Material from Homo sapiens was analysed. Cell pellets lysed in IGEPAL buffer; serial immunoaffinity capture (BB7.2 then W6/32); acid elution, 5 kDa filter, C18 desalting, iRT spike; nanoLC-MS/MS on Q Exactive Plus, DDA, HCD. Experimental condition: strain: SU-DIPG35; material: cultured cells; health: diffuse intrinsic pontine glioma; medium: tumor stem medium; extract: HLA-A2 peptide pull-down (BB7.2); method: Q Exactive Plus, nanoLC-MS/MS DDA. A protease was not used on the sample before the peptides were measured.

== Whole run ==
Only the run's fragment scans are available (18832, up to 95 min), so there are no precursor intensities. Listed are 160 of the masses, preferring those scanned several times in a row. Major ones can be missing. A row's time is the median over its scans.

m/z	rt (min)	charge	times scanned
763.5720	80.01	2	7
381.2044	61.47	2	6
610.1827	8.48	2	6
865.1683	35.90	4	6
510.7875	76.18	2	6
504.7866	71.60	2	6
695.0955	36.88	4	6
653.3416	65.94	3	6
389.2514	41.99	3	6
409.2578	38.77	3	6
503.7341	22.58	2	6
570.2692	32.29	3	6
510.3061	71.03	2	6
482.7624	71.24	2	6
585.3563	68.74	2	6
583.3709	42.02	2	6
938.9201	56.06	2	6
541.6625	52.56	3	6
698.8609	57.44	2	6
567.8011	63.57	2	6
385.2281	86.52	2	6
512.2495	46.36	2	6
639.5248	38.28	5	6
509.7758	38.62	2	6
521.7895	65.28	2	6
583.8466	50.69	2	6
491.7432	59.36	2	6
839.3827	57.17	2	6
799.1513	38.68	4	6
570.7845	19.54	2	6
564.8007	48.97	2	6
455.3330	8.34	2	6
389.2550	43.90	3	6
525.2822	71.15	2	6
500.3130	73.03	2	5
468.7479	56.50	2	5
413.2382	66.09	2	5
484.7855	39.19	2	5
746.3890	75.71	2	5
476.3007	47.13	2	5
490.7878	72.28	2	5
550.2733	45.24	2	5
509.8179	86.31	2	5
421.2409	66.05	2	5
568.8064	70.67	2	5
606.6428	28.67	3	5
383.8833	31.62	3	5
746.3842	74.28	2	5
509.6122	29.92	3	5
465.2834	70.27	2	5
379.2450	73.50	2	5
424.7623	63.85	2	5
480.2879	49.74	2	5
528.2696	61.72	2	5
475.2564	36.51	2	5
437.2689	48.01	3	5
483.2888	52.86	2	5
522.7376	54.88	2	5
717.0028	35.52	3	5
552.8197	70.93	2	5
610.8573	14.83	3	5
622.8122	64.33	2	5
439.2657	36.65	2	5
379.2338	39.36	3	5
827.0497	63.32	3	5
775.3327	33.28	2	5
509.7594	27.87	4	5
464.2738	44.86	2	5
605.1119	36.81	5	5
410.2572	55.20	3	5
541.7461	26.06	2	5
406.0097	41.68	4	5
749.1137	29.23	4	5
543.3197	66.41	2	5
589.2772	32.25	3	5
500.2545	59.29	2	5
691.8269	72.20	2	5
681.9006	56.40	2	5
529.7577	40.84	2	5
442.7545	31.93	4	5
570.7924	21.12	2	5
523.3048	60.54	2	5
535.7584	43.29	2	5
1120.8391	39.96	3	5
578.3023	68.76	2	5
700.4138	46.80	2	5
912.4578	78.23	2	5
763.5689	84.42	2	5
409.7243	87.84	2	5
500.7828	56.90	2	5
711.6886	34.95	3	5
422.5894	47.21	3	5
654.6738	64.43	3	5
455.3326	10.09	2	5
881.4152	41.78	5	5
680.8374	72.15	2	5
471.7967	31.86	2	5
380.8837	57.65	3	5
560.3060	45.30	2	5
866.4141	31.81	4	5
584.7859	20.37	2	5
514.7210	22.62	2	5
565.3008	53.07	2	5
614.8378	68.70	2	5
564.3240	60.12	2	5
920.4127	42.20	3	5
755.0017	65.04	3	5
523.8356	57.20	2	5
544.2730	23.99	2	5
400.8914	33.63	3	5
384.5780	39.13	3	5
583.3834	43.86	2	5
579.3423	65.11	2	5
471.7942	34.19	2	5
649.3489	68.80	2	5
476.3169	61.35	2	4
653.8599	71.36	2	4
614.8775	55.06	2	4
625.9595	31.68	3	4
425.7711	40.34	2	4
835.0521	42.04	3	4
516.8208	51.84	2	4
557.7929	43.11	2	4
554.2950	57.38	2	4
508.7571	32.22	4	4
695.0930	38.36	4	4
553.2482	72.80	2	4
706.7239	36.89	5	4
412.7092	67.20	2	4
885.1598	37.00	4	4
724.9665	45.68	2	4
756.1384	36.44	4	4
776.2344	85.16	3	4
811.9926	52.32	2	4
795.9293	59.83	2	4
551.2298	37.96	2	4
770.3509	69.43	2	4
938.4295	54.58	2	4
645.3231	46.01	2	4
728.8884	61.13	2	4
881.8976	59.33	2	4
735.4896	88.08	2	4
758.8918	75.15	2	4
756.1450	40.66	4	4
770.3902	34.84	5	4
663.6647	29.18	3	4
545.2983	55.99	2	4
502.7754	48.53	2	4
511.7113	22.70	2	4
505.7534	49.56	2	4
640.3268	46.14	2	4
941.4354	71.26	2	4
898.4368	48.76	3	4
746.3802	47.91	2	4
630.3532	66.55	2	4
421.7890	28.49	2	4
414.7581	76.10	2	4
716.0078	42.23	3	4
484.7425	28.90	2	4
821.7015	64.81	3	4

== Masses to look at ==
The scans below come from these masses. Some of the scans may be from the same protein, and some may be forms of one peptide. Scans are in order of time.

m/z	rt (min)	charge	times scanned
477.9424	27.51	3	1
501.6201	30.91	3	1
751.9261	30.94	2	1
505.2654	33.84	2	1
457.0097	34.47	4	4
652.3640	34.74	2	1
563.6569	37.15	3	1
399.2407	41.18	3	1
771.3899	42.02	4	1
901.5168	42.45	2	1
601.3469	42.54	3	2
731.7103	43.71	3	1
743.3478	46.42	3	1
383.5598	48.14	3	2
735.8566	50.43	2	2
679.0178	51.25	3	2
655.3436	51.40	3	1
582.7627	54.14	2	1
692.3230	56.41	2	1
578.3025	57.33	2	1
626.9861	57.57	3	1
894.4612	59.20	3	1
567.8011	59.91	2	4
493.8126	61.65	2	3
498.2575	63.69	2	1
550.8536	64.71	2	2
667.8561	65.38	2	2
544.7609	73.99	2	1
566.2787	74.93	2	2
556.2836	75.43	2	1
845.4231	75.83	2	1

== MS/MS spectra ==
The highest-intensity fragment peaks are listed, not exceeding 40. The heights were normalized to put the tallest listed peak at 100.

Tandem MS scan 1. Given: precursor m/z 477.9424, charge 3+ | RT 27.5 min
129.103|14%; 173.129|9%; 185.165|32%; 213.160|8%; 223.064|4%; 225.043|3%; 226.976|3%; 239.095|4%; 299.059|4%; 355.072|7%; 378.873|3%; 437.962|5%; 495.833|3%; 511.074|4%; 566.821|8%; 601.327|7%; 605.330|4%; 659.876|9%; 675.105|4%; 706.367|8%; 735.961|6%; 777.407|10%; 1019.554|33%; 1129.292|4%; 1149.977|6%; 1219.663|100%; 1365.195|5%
Interpreted peaks: 1219.663 [y13]; 1019.554 [y11]; 185.165 [a2]; 129.103 [y1-18]; 777.407 [y8]; 659.876 [y14^2+]; 566.821 [y12^2+]; 213.160 [b2]; 706.367 [y7]; 601.327 [y13-18^2+]; 605.330 [y6]
Best hit: LVSLGGKATTASQAK (0.99)

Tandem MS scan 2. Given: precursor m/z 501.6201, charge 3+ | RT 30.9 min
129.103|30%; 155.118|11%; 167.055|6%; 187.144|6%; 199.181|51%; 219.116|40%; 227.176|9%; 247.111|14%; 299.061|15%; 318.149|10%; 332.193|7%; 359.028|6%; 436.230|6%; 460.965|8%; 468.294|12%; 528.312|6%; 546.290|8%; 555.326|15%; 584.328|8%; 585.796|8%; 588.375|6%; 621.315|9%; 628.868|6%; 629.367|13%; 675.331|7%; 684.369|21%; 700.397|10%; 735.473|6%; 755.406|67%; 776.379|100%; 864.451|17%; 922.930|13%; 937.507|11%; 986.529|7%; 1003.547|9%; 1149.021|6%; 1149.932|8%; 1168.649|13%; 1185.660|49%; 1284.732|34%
Interpreted peaks: 1185.660 [b13]; 1284.732 [b14]; 1168.649 [b13-17]; 629.367 [b7]; 700.397 [b8]; 584.328 [b13-18^2+]; 986.529 [b11]; 588.375 [y6]; 528.312 [b6]
Best hit: LGGKATTASQAKAVLS (0.90)

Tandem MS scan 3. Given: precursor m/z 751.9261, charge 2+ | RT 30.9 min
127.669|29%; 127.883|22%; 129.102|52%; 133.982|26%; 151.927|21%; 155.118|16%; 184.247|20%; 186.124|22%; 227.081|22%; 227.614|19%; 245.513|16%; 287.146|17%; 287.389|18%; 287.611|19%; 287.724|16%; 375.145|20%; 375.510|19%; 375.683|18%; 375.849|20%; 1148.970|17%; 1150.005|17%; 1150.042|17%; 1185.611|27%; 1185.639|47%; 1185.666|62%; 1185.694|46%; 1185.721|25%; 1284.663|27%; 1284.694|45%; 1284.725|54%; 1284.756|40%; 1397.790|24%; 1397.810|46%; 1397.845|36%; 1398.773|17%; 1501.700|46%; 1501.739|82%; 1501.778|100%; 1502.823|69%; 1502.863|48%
Interpreted peaks: 1185.666 [b13]; 1284.725 [b14]; 1502.863 [parent]; 1397.810 [b15]
Best hit: LGGKATTASQAKAVLS (0.60)

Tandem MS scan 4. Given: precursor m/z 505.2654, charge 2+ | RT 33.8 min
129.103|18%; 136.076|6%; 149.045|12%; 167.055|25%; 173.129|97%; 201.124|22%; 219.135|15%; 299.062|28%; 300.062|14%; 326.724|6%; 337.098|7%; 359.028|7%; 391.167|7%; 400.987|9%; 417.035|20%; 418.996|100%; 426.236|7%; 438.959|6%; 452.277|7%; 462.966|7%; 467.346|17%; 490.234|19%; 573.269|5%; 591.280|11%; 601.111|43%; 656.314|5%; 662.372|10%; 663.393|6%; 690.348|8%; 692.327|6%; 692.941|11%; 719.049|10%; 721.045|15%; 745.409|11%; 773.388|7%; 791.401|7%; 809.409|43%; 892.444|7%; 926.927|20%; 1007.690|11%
Interpreted peaks: 173.129 [a2]; 809.409 [y7]; 201.124 [b2]; 490.234 [internal M[Oxidation]DKV]; 219.135 [y2]; 745.409 [y7-64]; 591.280 [b5]; 662.372 [y6]; 690.348 [b6]; 892.444 [b8]; 391.167 [internal M[Oxidation]DK]; 791.401 [b7]; 773.388 [b7-18]; 573.269 [b5-18]
Best hit: SIM[Oxidation]DKVTTV (0.99)

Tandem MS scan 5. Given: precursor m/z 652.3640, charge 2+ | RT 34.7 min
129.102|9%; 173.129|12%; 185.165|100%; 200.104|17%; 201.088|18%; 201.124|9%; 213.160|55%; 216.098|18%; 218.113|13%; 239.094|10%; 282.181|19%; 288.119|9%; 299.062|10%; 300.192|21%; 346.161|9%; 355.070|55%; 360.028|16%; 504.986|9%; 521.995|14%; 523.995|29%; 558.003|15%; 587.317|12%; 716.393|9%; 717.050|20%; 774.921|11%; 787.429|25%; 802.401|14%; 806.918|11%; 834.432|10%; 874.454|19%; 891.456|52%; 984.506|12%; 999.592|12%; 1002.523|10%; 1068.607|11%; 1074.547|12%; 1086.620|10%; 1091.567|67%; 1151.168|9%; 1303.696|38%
Compared with scan 1, the neutral mass is about 128.09 Da lighter. Recurring here: that scan's b2. Shifted by that mass: scan 1's y11 to 891.456 (y10 here), y13 to 1091.567 (y12 here).
Interpreted peaks: 185.165 [a2]; 1091.567 [y12]; 213.160 [b2]; 891.456 [y10]; 300.192 [b3]; 282.181 [b3-18]; 201.088 [y2-17]; 216.098 [internal SQ]; 200.104 [y2-18]; 218.113 [y2]; 587.317 [y13-17^2+]; 173.129 [internal SL-28]; 1074.547 [y12-17]; 999.592 [b11]; 1068.607 [b12-18]; 1086.620 [b12]; 834.432 [y9]; 288.119 [y3-17]; 201.124 [internal SL]
Best hit: LVSLGGKATTASQA (0.90)

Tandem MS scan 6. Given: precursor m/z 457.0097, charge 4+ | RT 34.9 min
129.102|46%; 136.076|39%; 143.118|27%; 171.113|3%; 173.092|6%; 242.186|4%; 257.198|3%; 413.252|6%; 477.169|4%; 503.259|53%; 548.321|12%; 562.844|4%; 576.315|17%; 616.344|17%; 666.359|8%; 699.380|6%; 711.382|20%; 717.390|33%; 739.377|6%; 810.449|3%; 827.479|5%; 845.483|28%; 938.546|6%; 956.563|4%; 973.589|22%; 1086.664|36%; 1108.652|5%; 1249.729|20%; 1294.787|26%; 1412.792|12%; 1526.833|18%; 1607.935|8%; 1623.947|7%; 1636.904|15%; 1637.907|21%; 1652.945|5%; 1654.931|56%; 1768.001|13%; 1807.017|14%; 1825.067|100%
Interpreted peaks: nothing assigned
Best hit: unassigned

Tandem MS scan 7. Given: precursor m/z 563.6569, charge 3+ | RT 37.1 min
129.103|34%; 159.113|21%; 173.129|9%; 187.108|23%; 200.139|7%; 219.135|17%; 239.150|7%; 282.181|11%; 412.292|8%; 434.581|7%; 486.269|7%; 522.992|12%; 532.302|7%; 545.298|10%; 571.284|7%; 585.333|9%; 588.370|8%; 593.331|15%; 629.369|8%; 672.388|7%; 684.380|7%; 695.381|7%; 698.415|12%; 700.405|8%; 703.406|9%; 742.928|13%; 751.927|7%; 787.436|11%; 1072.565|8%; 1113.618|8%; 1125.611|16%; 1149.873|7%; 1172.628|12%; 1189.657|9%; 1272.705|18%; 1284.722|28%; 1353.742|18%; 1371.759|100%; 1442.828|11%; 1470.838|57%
Compared with scan 2, this peptide measures about 186.11 Da heavier. Recurring here: scan 2's y6. Moved by the same mass: that scan's b11 to 1172.628 (b13 here), b13 to 1371.759 (b15 here), b14 to 1470.838 (b16 here).
Interpreted peaks: 1371.759 [b15]; 1470.838 [b16]; 187.108 [b2]; 159.113 [a2]; 1353.742 [b15-18]; 219.135 [y2]; 742.928 [y16-18^2+]; 1172.628 [b13]; 698.415 [y7-18]; 1442.828 [a16]; 282.181 [b3-18]; 412.292 [internal KAVL]; 588.370 [y6]; 629.369 [y13-18^2+]; 751.927 [y16^2+]; 200.139 [internal KA]; 695.381 [y15^2+]
Best hit: VSLGGKATTASQAKAVLS (0.90)

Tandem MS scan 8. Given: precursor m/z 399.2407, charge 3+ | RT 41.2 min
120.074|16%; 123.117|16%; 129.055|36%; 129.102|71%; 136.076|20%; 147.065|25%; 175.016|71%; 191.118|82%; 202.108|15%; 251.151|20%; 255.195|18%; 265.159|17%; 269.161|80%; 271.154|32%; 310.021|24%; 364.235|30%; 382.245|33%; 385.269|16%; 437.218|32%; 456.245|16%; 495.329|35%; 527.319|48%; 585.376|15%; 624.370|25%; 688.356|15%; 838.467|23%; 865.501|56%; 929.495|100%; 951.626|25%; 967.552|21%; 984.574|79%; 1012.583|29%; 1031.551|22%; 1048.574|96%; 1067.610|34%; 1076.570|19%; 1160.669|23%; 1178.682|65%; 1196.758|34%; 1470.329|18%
Interpreted peaks: 269.161 [y2]; 495.329 [y4]; 1067.610 [y9]; 382.245 [y3]; 364.235 [y3-18]; 624.370 [y5]; 838.467 [y7]; 251.151 [y2-18]; 456.245 [b4-17]
Best hit: KTKDVEILHL (0.99)

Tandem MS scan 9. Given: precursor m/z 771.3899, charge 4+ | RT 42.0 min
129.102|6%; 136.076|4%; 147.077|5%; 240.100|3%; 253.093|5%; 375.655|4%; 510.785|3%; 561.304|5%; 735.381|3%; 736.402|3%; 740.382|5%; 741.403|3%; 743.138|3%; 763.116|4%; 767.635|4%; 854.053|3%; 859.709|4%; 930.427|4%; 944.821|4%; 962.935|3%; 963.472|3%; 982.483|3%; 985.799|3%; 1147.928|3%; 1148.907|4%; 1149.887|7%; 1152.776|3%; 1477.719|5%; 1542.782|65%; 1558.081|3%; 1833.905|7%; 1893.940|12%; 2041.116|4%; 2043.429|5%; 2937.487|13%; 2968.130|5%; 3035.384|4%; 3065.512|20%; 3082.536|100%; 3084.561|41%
Interpreted peaks: nothing assigned
Best hit: no reliable match

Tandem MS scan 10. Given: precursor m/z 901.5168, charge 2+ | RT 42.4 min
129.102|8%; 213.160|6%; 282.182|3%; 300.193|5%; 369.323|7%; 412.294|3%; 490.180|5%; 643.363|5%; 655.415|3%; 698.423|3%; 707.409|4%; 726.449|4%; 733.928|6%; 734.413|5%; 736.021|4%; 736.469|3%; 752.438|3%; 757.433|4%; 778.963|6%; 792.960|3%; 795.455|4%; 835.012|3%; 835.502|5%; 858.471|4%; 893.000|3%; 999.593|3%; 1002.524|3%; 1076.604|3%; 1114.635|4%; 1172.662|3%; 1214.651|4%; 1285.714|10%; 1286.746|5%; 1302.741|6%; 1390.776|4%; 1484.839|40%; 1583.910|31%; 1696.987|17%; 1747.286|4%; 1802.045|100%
Compared with scan 7, this peptide measures about 113.07 Da heavier. Moved by the same mass: that scan's b13 to 1285.714 (b14 here), b15 to 1484.839 (b16 here), b16 to 1583.910 (b17 here).
Interpreted peaks: 1802.045 [parent]; 1484.839 [b16]; 1583.910 [b17]; 1696.987 [b18]; 1285.714 [b14]; 213.160 [b2]; 733.928 [b16-18^2+]; 300.193 [b3]; 734.413 [b16-17^2+]; 643.363 [b14^2+]; 1214.651 [b13]; 795.455 [y17^2+]; 726.449 [b8]; 707.409 [b15^2+]; 698.423 [y7-18]; 999.593 [b11]; 655.415 [b7]; 282.182 [b3-18]; 1076.604 [y11]; 412.294 [internal KAVL]; 893.000 [parent-17^2+]
Best hit: LVSLGGKATTASQAKAVLS (0.99)

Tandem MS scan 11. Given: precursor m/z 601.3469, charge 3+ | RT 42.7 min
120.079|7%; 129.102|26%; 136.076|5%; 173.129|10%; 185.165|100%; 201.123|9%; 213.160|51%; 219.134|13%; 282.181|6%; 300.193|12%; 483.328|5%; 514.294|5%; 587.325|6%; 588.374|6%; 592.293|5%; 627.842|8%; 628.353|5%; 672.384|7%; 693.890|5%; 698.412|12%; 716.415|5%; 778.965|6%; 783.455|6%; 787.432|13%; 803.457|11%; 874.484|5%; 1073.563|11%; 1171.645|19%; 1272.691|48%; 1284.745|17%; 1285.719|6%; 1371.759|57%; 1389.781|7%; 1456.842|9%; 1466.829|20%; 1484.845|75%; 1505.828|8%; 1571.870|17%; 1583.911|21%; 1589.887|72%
Same neutral mass as scan 10, in a different charge state and at about the same time. The peaks in common include scan 10's b2, b3, b14, b16 and b17.
Interpreted peaks: 185.165 [a2]; 1484.845 [b16]; 1589.887 [y17]; 1371.759 [y15-18]; 213.160 [b2]; 1583.911 [b17]; 1466.829 [b16-18]; 1571.870 [y17-18]; 219.134 [y2]; 698.412 [y7-18]; 300.193 [b3]; 803.457 [y8]; 1456.842 [a16]; 201.123 [y2-18]; 1389.781 [y15]; 282.181 [b3-18]; 1285.719 [b14]; 783.455 [b17-18^2+]; 588.374 [y6]
Best hit: LVSLGGKATTASQAKAVLS (0.99)

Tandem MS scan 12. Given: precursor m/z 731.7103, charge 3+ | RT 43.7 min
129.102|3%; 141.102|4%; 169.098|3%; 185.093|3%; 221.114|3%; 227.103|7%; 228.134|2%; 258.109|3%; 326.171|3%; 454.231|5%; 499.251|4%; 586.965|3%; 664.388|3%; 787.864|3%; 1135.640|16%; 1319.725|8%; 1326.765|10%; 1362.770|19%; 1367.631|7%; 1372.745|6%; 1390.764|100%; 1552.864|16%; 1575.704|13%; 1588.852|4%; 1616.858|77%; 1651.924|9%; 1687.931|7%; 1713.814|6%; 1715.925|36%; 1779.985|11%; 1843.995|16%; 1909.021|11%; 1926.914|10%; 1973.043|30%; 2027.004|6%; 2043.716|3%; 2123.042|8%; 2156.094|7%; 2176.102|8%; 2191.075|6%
Interpreted peaks: 1390.764 [b13]; 1616.858 [b15]; 1715.925 [b16]; 1973.043 [b18]; 1362.770 [a13]; 1135.640 [b10]; 1552.864 [b15-64]; 1843.995 [b17]; 1779.985 [b17-64]; 1909.021 [b18-64]; 1326.765 [b13-64]; 1651.924 [b16-64]; 1319.725 [b12]; 227.103 [internal PE]; 1687.931 [a16]; 1372.745 [b13-18]; 454.231 [internal PEVQ]; 141.102 [internal AP-28]; 326.171 [internal PEV]; 258.109 [internal QE]; 169.098 [internal AP]; 185.093 [internal PS]; 221.114 [y2]; 228.134 [internal VQ]
Best hit: RSRPPM[Oxidation]PVVVPSAPEVQETT (0.90)

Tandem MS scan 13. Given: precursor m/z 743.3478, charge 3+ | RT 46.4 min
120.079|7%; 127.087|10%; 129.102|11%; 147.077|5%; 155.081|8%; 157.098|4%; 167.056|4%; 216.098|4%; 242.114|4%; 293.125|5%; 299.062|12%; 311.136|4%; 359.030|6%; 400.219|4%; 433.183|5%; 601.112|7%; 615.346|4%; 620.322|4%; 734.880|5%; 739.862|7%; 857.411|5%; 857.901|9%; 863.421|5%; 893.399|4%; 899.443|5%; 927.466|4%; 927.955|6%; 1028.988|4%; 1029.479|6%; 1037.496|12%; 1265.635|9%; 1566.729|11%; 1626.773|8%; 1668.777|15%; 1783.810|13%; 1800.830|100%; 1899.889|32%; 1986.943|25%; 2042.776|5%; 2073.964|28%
Interpreted peaks: 1800.830 [y15]; 1899.889 [y16]; 2073.964 [y18]; 1986.943 [y17]; 1783.810 [y15-17]; 1037.496 [y18^2+]; 1566.729 [y13]; 127.087 [a2]; 1265.635 [y10]; 155.081 [b2]; 120.079 [immonium F]; 433.183 [y3]; 857.411 [y14^2+]; 311.136 [b4-18]; 242.114 [b3]
Best hit: GPSSVSFADDFVRSSKQHYN (0.90)

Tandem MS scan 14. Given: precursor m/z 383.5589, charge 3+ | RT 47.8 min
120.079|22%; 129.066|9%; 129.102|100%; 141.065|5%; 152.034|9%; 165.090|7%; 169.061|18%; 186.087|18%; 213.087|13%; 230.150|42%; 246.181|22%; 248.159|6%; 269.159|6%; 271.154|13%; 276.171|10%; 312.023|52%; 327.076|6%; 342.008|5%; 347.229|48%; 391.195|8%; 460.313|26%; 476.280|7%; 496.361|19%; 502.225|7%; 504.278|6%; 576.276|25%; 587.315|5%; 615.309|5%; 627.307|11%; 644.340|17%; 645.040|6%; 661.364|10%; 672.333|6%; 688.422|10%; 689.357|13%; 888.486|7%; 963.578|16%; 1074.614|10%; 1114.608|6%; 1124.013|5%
Interpreted peaks: 347.229 [y3]; 460.313 [y4]; 576.276 [b5]; 246.181 [y2]; 120.079 [immonium F]; 186.087 [b2]; 169.061 [b2-17]; 963.578 [y8]; 689.357 [b6]; 688.422 [y6]; 661.364 [a6]; 1074.614 [y9-17]; 391.195 [internal FKD]; 672.333 [b6-17]; 504.278 [internal FKDI]
Best hit: GQFKDIITKV (0.99)

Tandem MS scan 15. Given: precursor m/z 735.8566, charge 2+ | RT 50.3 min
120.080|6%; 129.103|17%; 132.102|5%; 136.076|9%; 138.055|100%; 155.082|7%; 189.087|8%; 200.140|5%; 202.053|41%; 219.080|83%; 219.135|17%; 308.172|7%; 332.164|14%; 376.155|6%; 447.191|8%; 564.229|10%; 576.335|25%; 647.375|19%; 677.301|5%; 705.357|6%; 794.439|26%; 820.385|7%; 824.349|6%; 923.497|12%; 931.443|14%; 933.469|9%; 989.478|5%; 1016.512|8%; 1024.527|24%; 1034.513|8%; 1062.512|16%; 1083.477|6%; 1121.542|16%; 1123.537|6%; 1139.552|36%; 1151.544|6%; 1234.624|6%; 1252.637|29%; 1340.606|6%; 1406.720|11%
Interpreted peaks: 219.080 [b2]; 1139.552 [y10]; 1252.637 [y11]; 794.439 [y7]; 576.335 [y5]; 1024.527 [y9]; 647.375 [y6]; 219.135 [y2]; 1121.542 [y10-18]; 332.164 [b3]; 923.497 [y8]; 447.191 [b4]; 189.087 [internal TS]; 155.082 [b2-64]; 120.080 [immonium F]; 1234.624 [y11-18]; 376.155 [internal M[Oxidation]ID]; 824.349 [b7]; 1151.544 [b10]; 200.140 [internal AK]; 132.102 [y1]
Best hit: AM[Oxidation]IDTEFAKQTSL (0.99)

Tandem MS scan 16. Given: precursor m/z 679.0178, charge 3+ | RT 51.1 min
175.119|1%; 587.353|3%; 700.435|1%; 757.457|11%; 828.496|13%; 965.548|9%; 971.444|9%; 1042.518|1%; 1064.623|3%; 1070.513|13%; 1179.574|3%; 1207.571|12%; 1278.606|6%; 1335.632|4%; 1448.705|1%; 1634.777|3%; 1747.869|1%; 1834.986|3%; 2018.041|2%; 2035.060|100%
Interpreted peaks: 2035.060 [parent]; 1070.513 [b9]; 828.496 [y8]; 1207.571 [b10]; 757.457 [y7]; 971.444 [b8]; 965.548 [y9]; 1278.606 [b11]; 1335.632 [b12]; 1179.574 [a10]; 1064.623 [y10]; 1834.986 [y16]; 587.353 [y5]; 1634.777 [b15]; 1448.705 [b13]; 1747.869 [b16]; 175.119 [y1]; 700.435 [y6]; 1042.518 [a9]
Best hit: AEQLRDEEVHAGLGELLR (0.99)

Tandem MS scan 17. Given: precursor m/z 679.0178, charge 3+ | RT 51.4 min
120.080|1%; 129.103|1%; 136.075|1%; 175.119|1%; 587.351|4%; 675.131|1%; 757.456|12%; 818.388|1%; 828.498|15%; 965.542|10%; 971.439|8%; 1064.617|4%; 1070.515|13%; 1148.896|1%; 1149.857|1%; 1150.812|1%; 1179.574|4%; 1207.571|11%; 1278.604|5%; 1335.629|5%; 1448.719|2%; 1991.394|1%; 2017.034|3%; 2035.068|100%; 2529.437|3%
The same precursor as scan 16 and at about the same time. Recurring here: that scan's b12, b13, y1, y5, y7, y8, y9 and y10.
Interpreted peaks: 2035.068 [parent]; 828.498 [y8]; 1070.515 [b9]; 757.456 [y7]; 1207.571 [b10]; 965.542 [y9]; 971.439 [b8]; 1278.604 [b11]; 1335.629 [b12]; 1179.574 [a10]; 587.351 [y5]; 1064.617 [y10]; 1448.719 [b13]; 175.119 [y1]
Best hit: AEQLRDEEVHAGLGELLR (0.90)

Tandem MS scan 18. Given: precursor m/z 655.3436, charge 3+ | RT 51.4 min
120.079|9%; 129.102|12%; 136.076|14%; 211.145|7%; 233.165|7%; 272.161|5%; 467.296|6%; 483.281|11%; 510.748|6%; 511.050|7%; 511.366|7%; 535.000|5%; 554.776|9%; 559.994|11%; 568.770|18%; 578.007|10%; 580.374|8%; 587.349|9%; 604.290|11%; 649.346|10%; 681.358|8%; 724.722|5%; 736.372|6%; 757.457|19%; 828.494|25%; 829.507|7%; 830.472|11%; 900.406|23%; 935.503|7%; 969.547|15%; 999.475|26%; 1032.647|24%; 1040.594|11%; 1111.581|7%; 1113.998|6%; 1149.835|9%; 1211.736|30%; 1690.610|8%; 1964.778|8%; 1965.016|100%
Compared with scan 16, the neutral mass is about 71.02 Da lighter. Shared peaks include scan 16's y5, y7 and y8. Moved by the same mass: that scan's b8 to 900.406 (b7 here), b9 to 999.475 (b8 here).
Interpreted peaks: 999.475 [b8]; 828.494 [y8]; 900.406 [b7]; 757.457 [y7]; 568.770 [b9^2+]; 604.290 [b10^2+]; 483.281 [y9^2+]; 649.346 [parent-18^3+]; 587.349 [y5]
Best hit: EQLRDEEVHAGLGELLR (0.90)

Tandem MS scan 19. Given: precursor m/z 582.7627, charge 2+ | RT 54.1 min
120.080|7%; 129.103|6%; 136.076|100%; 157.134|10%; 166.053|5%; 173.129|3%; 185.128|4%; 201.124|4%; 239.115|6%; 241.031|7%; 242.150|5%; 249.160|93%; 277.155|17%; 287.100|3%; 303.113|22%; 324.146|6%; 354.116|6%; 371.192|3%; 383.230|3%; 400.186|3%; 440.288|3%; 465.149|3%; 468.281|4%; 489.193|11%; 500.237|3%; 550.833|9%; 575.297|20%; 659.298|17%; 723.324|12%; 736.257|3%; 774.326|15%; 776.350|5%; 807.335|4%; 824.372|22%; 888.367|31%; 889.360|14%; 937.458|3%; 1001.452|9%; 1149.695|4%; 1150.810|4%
Interpreted peaks: 136.076 [immonium Y]; 249.160 [a2]; 888.367 [y7]; 824.372 [y7-64]; 303.113 [y2]; 277.155 [b2]; 659.298 [y5]; 774.326 [y6]; 489.193 [y3]; 1001.452 [y8]; 239.115 [y2-64]; 324.146 [internal WH]; 166.053 [y1]; 500.237 [b8^2+]; 400.186 [internal LNDG]; 937.458 [y8-64]; 287.100 [internal NDG]
Best hit: YLNDGLWHM[Oxidation] (0.99)

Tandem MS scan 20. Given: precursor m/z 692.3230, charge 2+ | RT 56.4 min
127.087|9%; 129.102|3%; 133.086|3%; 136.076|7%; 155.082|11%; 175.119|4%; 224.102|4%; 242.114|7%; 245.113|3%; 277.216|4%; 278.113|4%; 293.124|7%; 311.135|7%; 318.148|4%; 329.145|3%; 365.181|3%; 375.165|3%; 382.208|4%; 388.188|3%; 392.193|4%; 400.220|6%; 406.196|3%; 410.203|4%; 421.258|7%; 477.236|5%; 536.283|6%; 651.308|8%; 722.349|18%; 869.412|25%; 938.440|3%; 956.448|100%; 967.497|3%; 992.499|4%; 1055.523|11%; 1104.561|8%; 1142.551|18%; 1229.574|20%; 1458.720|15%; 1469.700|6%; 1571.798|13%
Relative to scan 13, the neutral mass is about 844.39 Da lighter. Recurring here: scan 13's b2 and b3. Shifted by that mass: that scan's y13 to 722.349 (y6 here), y15 to 956.448 (y8 here), y17 to 1142.551 (y10 here), y18 to 1229.574 (y11 here).
Interpreted peaks: 956.448 [y8]; 869.412 [y7]; 1229.574 [y11]; 1142.551 [y10]; 722.349 [y6]; 1055.523 [y9]; 155.082 [b2]; 127.087 [a2]; 651.308 [y5]; 311.135 [b4-18]; 421.258 [y3]; 242.114 [b3]; 536.283 [y4]; 224.102 [b3-18]; 410.203 [b5-18]; 175.119 [y1]; 329.145 [b4]; 938.440 [y8-18]
Best hit: GPSSVSFADDFVR (0.99)

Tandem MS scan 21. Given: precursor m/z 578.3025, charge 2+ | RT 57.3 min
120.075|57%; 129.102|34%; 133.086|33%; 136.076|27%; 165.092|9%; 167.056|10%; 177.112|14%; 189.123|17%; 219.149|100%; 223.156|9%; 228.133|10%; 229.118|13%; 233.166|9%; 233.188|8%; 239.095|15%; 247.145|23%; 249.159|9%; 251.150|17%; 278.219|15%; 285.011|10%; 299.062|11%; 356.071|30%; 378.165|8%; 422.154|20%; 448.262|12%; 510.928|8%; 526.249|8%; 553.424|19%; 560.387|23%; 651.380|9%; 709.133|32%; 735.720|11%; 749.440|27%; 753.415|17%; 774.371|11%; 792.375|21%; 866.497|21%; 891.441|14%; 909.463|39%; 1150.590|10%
Interpreted peaks: 219.149 [a2]; 909.463 [b7]; 136.076 [immonium Y]; 247.145 [b2]; 422.154 [internal EEY]; 891.441 [y7-18]; 229.118 [y2-18]; 651.380 [y5]
Best hit: FVEEYLKEV (0.90)

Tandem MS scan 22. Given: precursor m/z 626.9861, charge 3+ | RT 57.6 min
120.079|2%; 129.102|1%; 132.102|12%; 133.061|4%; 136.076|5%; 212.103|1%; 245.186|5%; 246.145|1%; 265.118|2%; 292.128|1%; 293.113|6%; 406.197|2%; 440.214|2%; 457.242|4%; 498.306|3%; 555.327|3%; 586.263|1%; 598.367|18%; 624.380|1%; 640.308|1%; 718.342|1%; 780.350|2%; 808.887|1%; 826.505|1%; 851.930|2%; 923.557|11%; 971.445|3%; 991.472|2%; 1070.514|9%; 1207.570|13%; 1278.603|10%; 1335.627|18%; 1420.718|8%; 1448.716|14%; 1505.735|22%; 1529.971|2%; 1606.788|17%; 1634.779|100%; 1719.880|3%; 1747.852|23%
Relative to scan 16, the neutral mass is about 156.10 Da lighter. The peaks in common include that scan's b8, b9, b10, b11, b12, b13, b15 and b16.
Interpreted peaks: 1634.779 [b15]; 1747.852 [b16]; 1505.735 [b14]; 1335.627 [b12]; 1606.788 [a15]; 1448.716 [b13]; 1207.570 [b10]; 132.102 [y1]; 1278.603 [b11]; 1070.514 [b9]; 1420.718 [y13-17]; 245.186 [y2]; 971.445 [b8]; 808.887 [b15-18^2+]
Best hit: AEQLRDEEVHAGLGELL (0.99)

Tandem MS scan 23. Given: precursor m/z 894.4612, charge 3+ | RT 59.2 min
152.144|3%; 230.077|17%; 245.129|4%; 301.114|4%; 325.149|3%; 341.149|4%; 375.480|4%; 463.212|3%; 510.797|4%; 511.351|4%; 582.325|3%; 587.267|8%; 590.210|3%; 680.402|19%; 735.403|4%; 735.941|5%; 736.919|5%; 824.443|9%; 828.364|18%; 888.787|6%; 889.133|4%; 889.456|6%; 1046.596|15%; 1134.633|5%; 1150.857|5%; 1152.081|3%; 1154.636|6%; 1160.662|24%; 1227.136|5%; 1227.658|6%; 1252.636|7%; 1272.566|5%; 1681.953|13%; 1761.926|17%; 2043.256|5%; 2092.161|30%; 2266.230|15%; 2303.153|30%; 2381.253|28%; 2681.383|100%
Interpreted peaks: 2092.161 [y18]; 2381.253 [y21]; 230.077 [b2]; 2266.230 [y20]; 1046.596 [y18^2+]; 1681.953 [y14]; 587.267 [y5]; 888.787 [parent-17^3+]; 301.114 [b3]; 590.210 [b6]
Best hit: DNADSSPVVDKREVIDLLKPDQVE (0.90)

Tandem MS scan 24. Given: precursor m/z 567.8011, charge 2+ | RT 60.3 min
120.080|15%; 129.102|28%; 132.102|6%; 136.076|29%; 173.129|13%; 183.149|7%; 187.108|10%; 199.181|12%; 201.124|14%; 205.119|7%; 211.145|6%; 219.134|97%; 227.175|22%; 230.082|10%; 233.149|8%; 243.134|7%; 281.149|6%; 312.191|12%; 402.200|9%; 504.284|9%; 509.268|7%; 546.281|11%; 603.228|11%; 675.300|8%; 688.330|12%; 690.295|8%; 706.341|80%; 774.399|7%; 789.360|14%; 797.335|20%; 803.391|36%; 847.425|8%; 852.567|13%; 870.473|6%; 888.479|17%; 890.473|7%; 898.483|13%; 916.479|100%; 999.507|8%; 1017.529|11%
Interpreted peaks: 916.479 [b8]; 219.134 [y2]; 706.341 [b6]; 803.391 [b7]; 888.479 [a8]; 120.080 [immonium F]; 201.124 [y2-18]; 688.330 [b6-18]; 312.191 [internal PIT]; 1017.529 [b9]; 402.200 [b7^2+]; 504.284 [b4]; 999.507 [b9-18]; 183.149 [internal PI-28]; 509.268 [b9^2+]; 211.145 [internal PI]
Best hit: KLFDSDPITV (0.99)

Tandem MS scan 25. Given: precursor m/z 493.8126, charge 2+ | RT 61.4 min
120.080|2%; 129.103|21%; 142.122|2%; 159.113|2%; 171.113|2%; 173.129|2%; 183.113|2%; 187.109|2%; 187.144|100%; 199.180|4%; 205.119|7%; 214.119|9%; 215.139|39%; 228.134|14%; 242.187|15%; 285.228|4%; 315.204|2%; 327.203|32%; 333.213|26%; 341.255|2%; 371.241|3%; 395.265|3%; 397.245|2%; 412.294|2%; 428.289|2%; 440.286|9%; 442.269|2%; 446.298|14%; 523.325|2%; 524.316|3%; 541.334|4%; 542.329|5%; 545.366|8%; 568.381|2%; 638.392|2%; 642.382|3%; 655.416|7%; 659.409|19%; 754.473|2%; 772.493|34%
Interpreted peaks: 187.144 [a2]; 215.139 [b2]; 772.493 [y7]; 327.203 [internal LNV]; 333.213 [y3]; 659.409 [y6]; 242.187 [internal IK]; 446.298 [y4]; 228.134 [internal LN]; 440.286 [internal LLNV]; 214.119 [internal NV]; 545.366 [y5]; 205.119 [y2]; 541.334 [b5]; 642.382 [y6-17]; 428.289 [y4-18]; 442.269 [b4]; 523.325 [b5-18]; 315.204 [y3-18]; 187.109 [y2-18]; 341.255 [internal VIK]
Best hit: TLLNVIKSV (0.99)

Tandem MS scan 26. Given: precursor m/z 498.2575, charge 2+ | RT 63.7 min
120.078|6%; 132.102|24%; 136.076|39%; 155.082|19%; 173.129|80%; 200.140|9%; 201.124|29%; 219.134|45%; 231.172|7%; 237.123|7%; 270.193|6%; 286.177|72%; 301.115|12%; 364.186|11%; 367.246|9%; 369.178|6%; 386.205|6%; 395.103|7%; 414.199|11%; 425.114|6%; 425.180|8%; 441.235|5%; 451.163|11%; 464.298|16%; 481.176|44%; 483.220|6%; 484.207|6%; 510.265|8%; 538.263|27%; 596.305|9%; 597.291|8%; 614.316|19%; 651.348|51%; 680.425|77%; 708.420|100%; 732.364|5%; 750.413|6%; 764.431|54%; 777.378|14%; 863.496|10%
Interpreted peaks: 173.129 [a2]; 219.134 [y2]; 136.076 [immonium Y]; 201.124 [b2]; 132.102 [y1]; 614.316 [b6]; 777.378 [b7]; 414.199 [internal NAEV]; 364.186 [y3-18]; 596.305 [b6-18]; 597.291 [b6-17]; 386.205 [b4]; 369.178 [b4-17]
Best hit: SINAEVYSL (0.50); alternatively SLADNLYTV (0.40)
More than one peptide fits the precursor and some of the fragments.
Looks chimeric with: RLPPPFPGL [z=2] - 270.193 [b2]; 286.177 [y3]; 367.246 [b3]; 464.298 [b4]; 708.420 [b6]

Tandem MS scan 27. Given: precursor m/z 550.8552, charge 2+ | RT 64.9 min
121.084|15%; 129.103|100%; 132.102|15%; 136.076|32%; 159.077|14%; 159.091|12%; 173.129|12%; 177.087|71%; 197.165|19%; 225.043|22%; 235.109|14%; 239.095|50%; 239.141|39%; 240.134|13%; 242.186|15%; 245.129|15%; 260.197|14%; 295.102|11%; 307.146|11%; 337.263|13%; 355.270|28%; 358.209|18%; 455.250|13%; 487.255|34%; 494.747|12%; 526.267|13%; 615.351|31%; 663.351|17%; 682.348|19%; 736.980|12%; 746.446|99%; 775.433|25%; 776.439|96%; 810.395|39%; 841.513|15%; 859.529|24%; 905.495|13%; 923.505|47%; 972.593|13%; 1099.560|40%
Interpreted peaks: 746.446 [y6]; 355.270 [b3]; 859.529 [y7]; 242.186 [b2]; 841.513 [b7]; 132.102 [y1]; 260.197 [y2]; 337.263 [b3-18]
Best hit: KLIPFLEKL (0.60); alternatively KLLTKEQLK (0.10)
More than one peptide fits the precursor and some of the fragments.

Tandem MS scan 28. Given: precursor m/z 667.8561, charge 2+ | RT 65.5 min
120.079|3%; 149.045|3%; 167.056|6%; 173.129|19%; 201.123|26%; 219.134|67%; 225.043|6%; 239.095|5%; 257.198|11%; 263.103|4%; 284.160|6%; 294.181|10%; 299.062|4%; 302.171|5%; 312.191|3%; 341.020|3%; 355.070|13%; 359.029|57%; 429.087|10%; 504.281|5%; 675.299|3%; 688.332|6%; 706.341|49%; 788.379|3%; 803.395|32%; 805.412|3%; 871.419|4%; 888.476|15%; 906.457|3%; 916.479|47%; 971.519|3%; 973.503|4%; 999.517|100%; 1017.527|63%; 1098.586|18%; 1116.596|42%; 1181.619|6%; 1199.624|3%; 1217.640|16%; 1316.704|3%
Compared with scan 24, this peptide measures about 200.11 Da heavier. Shared peaks include that scan's b4, b6, b7, b8, b9 and y2.
Interpreted peaks: 999.517 [b9-18]; 219.134 [y2]; 1017.527 [b9]; 706.341 [b6]; 916.479 [b8]; 1116.596 [b10]; 803.395 [b7]; 201.123 [y2-18]; 1098.586 [b10-18]; 1217.640 [b11]; 294.181 [internal PIT-18]; 284.160 [internal TVT-18]; 688.332 [b6-18]; 302.171 [internal TVT]; 504.281 [b4]; 263.103 [internal FD]; 1199.624 [b11-18]; 120.079 [immonium F]; 312.191 [internal PIT]
Best hit: KLFDSDPITVTV (0.99)

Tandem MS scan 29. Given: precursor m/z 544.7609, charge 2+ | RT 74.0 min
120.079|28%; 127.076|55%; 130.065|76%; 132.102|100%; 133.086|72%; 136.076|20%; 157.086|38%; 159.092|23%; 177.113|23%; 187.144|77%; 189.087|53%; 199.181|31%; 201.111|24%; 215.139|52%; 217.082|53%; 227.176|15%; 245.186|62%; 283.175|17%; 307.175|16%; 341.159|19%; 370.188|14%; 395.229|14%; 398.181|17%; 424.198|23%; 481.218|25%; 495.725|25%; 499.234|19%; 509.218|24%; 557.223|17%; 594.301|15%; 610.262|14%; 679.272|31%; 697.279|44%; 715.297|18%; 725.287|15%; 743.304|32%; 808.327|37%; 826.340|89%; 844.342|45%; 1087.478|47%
Interpreted peaks: 132.102 [y1]; 826.340 [b8-18]; 245.186 [y2]; 217.082 [b2]; 189.087 [a2]; 844.342 [b8]; 743.304 [b7]; 159.092 [immonium W]; 341.159 [internal PGW]; 398.181 [internal GPGW]; 557.223 [b6]; 227.176 [y2-18]; 725.287 [b7-18]
Best hit: SEEGPGWTIL (0.99)

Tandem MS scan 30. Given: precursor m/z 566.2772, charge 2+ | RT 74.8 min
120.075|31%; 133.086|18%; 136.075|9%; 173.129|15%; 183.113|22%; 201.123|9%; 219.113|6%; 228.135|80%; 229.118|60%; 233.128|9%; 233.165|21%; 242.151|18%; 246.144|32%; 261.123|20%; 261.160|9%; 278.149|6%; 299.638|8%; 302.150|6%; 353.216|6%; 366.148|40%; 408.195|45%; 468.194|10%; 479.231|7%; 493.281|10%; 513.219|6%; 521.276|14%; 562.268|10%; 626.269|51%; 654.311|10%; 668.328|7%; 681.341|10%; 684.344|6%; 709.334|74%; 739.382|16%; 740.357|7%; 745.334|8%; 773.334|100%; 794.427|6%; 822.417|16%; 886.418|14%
Interpreted peaks: 773.334 [b6]; 228.135 [y2-18]; 709.334 [b6-64]; 229.118 [y2-17]; 626.269 [b5]; 408.195 [internal PYF]; 366.148 [b3]; 246.144 [y2]; 822.417 [b7-64]; 886.418 [b7]; 521.276 [internal PYFI]; 562.268 [b5-64]; 136.075 [immonium Y]; 745.334 [a6]; 302.150 [b3-64]; 219.113 [b2]
Best hit: FAM[Oxidation]PYFIQV (0.99)

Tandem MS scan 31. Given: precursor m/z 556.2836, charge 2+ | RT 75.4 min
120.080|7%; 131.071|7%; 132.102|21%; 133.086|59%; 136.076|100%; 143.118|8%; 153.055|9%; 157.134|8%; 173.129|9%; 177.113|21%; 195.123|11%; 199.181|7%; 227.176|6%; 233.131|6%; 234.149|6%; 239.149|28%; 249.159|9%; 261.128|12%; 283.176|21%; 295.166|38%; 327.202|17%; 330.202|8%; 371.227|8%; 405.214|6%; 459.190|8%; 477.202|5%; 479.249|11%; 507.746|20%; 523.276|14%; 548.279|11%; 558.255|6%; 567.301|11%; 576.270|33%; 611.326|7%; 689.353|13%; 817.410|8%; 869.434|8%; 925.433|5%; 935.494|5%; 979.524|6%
Interpreted peaks: 136.076 [immonium Y]; 295.166 [y2]; 576.270 [b5]; 132.102 [y1]; 689.353 [b6]; 261.128 [b2]; 548.279 [a5]; 817.410 [b7]; 459.190 [b4-18]; 233.131 [a2]; 558.255 [b5-18]; 405.214 [y3-18]; 477.202 [b4]
Best hit: M[Oxidation]LSEVLQYI (0.99)

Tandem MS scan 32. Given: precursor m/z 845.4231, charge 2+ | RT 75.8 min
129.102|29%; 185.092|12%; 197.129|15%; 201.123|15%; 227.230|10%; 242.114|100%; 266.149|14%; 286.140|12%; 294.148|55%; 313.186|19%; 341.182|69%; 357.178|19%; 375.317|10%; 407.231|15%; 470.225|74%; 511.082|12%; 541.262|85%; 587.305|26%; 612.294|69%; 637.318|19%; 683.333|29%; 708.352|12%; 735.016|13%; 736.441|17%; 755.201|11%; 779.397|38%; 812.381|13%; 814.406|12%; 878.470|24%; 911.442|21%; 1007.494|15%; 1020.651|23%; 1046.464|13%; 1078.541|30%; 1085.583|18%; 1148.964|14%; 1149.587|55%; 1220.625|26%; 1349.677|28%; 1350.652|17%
Interpreted peaks: 242.114 [b3]; 541.262 [b6]; 470.225 [b5]; 612.294 [b7]; 341.182 [b4]; 294.148 [y2]; 1149.587 [y11]; 779.397 [y7]; 1078.541 [y10]; 683.333 [b8]; 1349.677 [y13]; 1220.625 [y12]; 878.470 [y8]; 911.442 [b10]; 357.178 [internal AGVE]; 313.186 [a4]; 637.318 [y5]; 1085.583 [y11-64]; 1007.494 [y9]; 407.231 [y3]; 812.381 [b9]; 708.352 [y6]; 185.092 [b2]; 286.140 [internal GVE]
Best hit: [Acetyl]-AAGVEAAAEVAATEIKM[Oxidation] (0.99)

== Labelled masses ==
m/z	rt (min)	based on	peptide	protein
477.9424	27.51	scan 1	LVSLGGKATTASQAK	SERPINH1
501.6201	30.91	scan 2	LGGKATTASQAKAVLS	SERPINH1
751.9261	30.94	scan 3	LGGKATTASQAKAVLS (uncertain)	SERPINH1, if the peptide is right
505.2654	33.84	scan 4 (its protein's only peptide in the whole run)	SIM[Oxidation]DKVTTV	SBF2 (rests on one peptide)
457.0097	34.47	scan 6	unknown	-
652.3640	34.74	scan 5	LVSLGGKATTASQA	SERPINH1
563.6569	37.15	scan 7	VSLGGKATTASQAKAVLS	SERPINH1
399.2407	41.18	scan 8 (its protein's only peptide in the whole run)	KTKDVEILHL	SPECC1L (rests on one peptide)
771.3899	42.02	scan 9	unknown	-
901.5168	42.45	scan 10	LVSLGGKATTASQAKAVLS	SERPINH1
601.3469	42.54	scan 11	LVSLGGKATTASQAKAVLS	SERPINH1
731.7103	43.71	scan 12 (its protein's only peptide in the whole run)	RSRPPM[Oxidation]PVVVPSAPEVQETT	NEO1 (rests on one peptide)
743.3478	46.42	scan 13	GPSSVSFADDFVRSSKQHYN	SERPINH1
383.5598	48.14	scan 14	GQFKDIITKV	CLTC (or a close relative)
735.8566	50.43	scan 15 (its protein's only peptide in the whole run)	AM[Oxidation]IDTEFAKQTSL	TAB1 (rests on one peptide)
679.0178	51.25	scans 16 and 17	AEQLRDEEVHAGLGELLR	SERPINH1
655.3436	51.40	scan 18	EQLRDEEVHAGLGELLR	SERPINH1
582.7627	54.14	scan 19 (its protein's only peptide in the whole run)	YLNDGLWHM[Oxidation]	MCTS1 (or a close relative) (rests on one peptide)
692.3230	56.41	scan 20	GPSSVSFADDFVR	SERPINH1
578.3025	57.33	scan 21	FVEEYLKEV	ITPR2
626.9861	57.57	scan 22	AEQLRDEEVHAGLGELL	SERPINH1
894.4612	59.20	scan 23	DNADSSPVVDKREVIDLLKPDQVE	KTN1
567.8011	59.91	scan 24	KLFDSDPITV	CLU
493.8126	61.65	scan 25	TLLNVIKSV	ITPR2 (or a close relative)
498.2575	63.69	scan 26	SINAEVYSL (uncertain)	-
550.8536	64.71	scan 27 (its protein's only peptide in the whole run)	KLIPFLEKL (uncertain)	CTDSPL2, if the peptide is right (rests on one peptide)
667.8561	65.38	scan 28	KLFDSDPITVTV	CLU
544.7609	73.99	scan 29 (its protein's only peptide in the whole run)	SEEGPGWTIL	RRP15 (rests on one peptide)
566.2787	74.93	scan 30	FAM[Oxidation]PYFIQV	CLTC
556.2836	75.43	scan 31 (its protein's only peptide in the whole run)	M[Oxidation]LSEVLQYI	TADA2A (rests on one peptide)
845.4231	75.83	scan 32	[Acetyl]-AAGVEAAAEVAATEIKM[Oxidation]	HNRNPM

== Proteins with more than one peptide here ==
- Scans 1, 2, 5, 7, 10, 11, 13, 16, 17, 18, 20 and 22: 10 peptides of Serpin H1 (SERPINH1, P50454). These scans cover residues 80-116 and 136-155 of its 418 residues. Scan 3 may belong here too.
- Scans 14 and 30: 2 peptides of Clathrin heavy chain 1 (CLTC, Q00610). These scans cover residues 1389-1398 and 1594-1602 of its 1675 residues. 1 of the peptides could also come from a close relative.
- Scans 21 and 25: 2 peptides of Inositol 1,4,5-trisphosphate-gated calcium channel ITPR2 (ITPR2, Q14571). These scans cover residues 837-845 and 2380-2388 of its 2701 residues. 1 of the peptides could also come from a close relative.
- Scans 24 and 28: 2 peptides of Clusterin (CLU, P10909). These scans cover residues 408-419 of its 449 residues.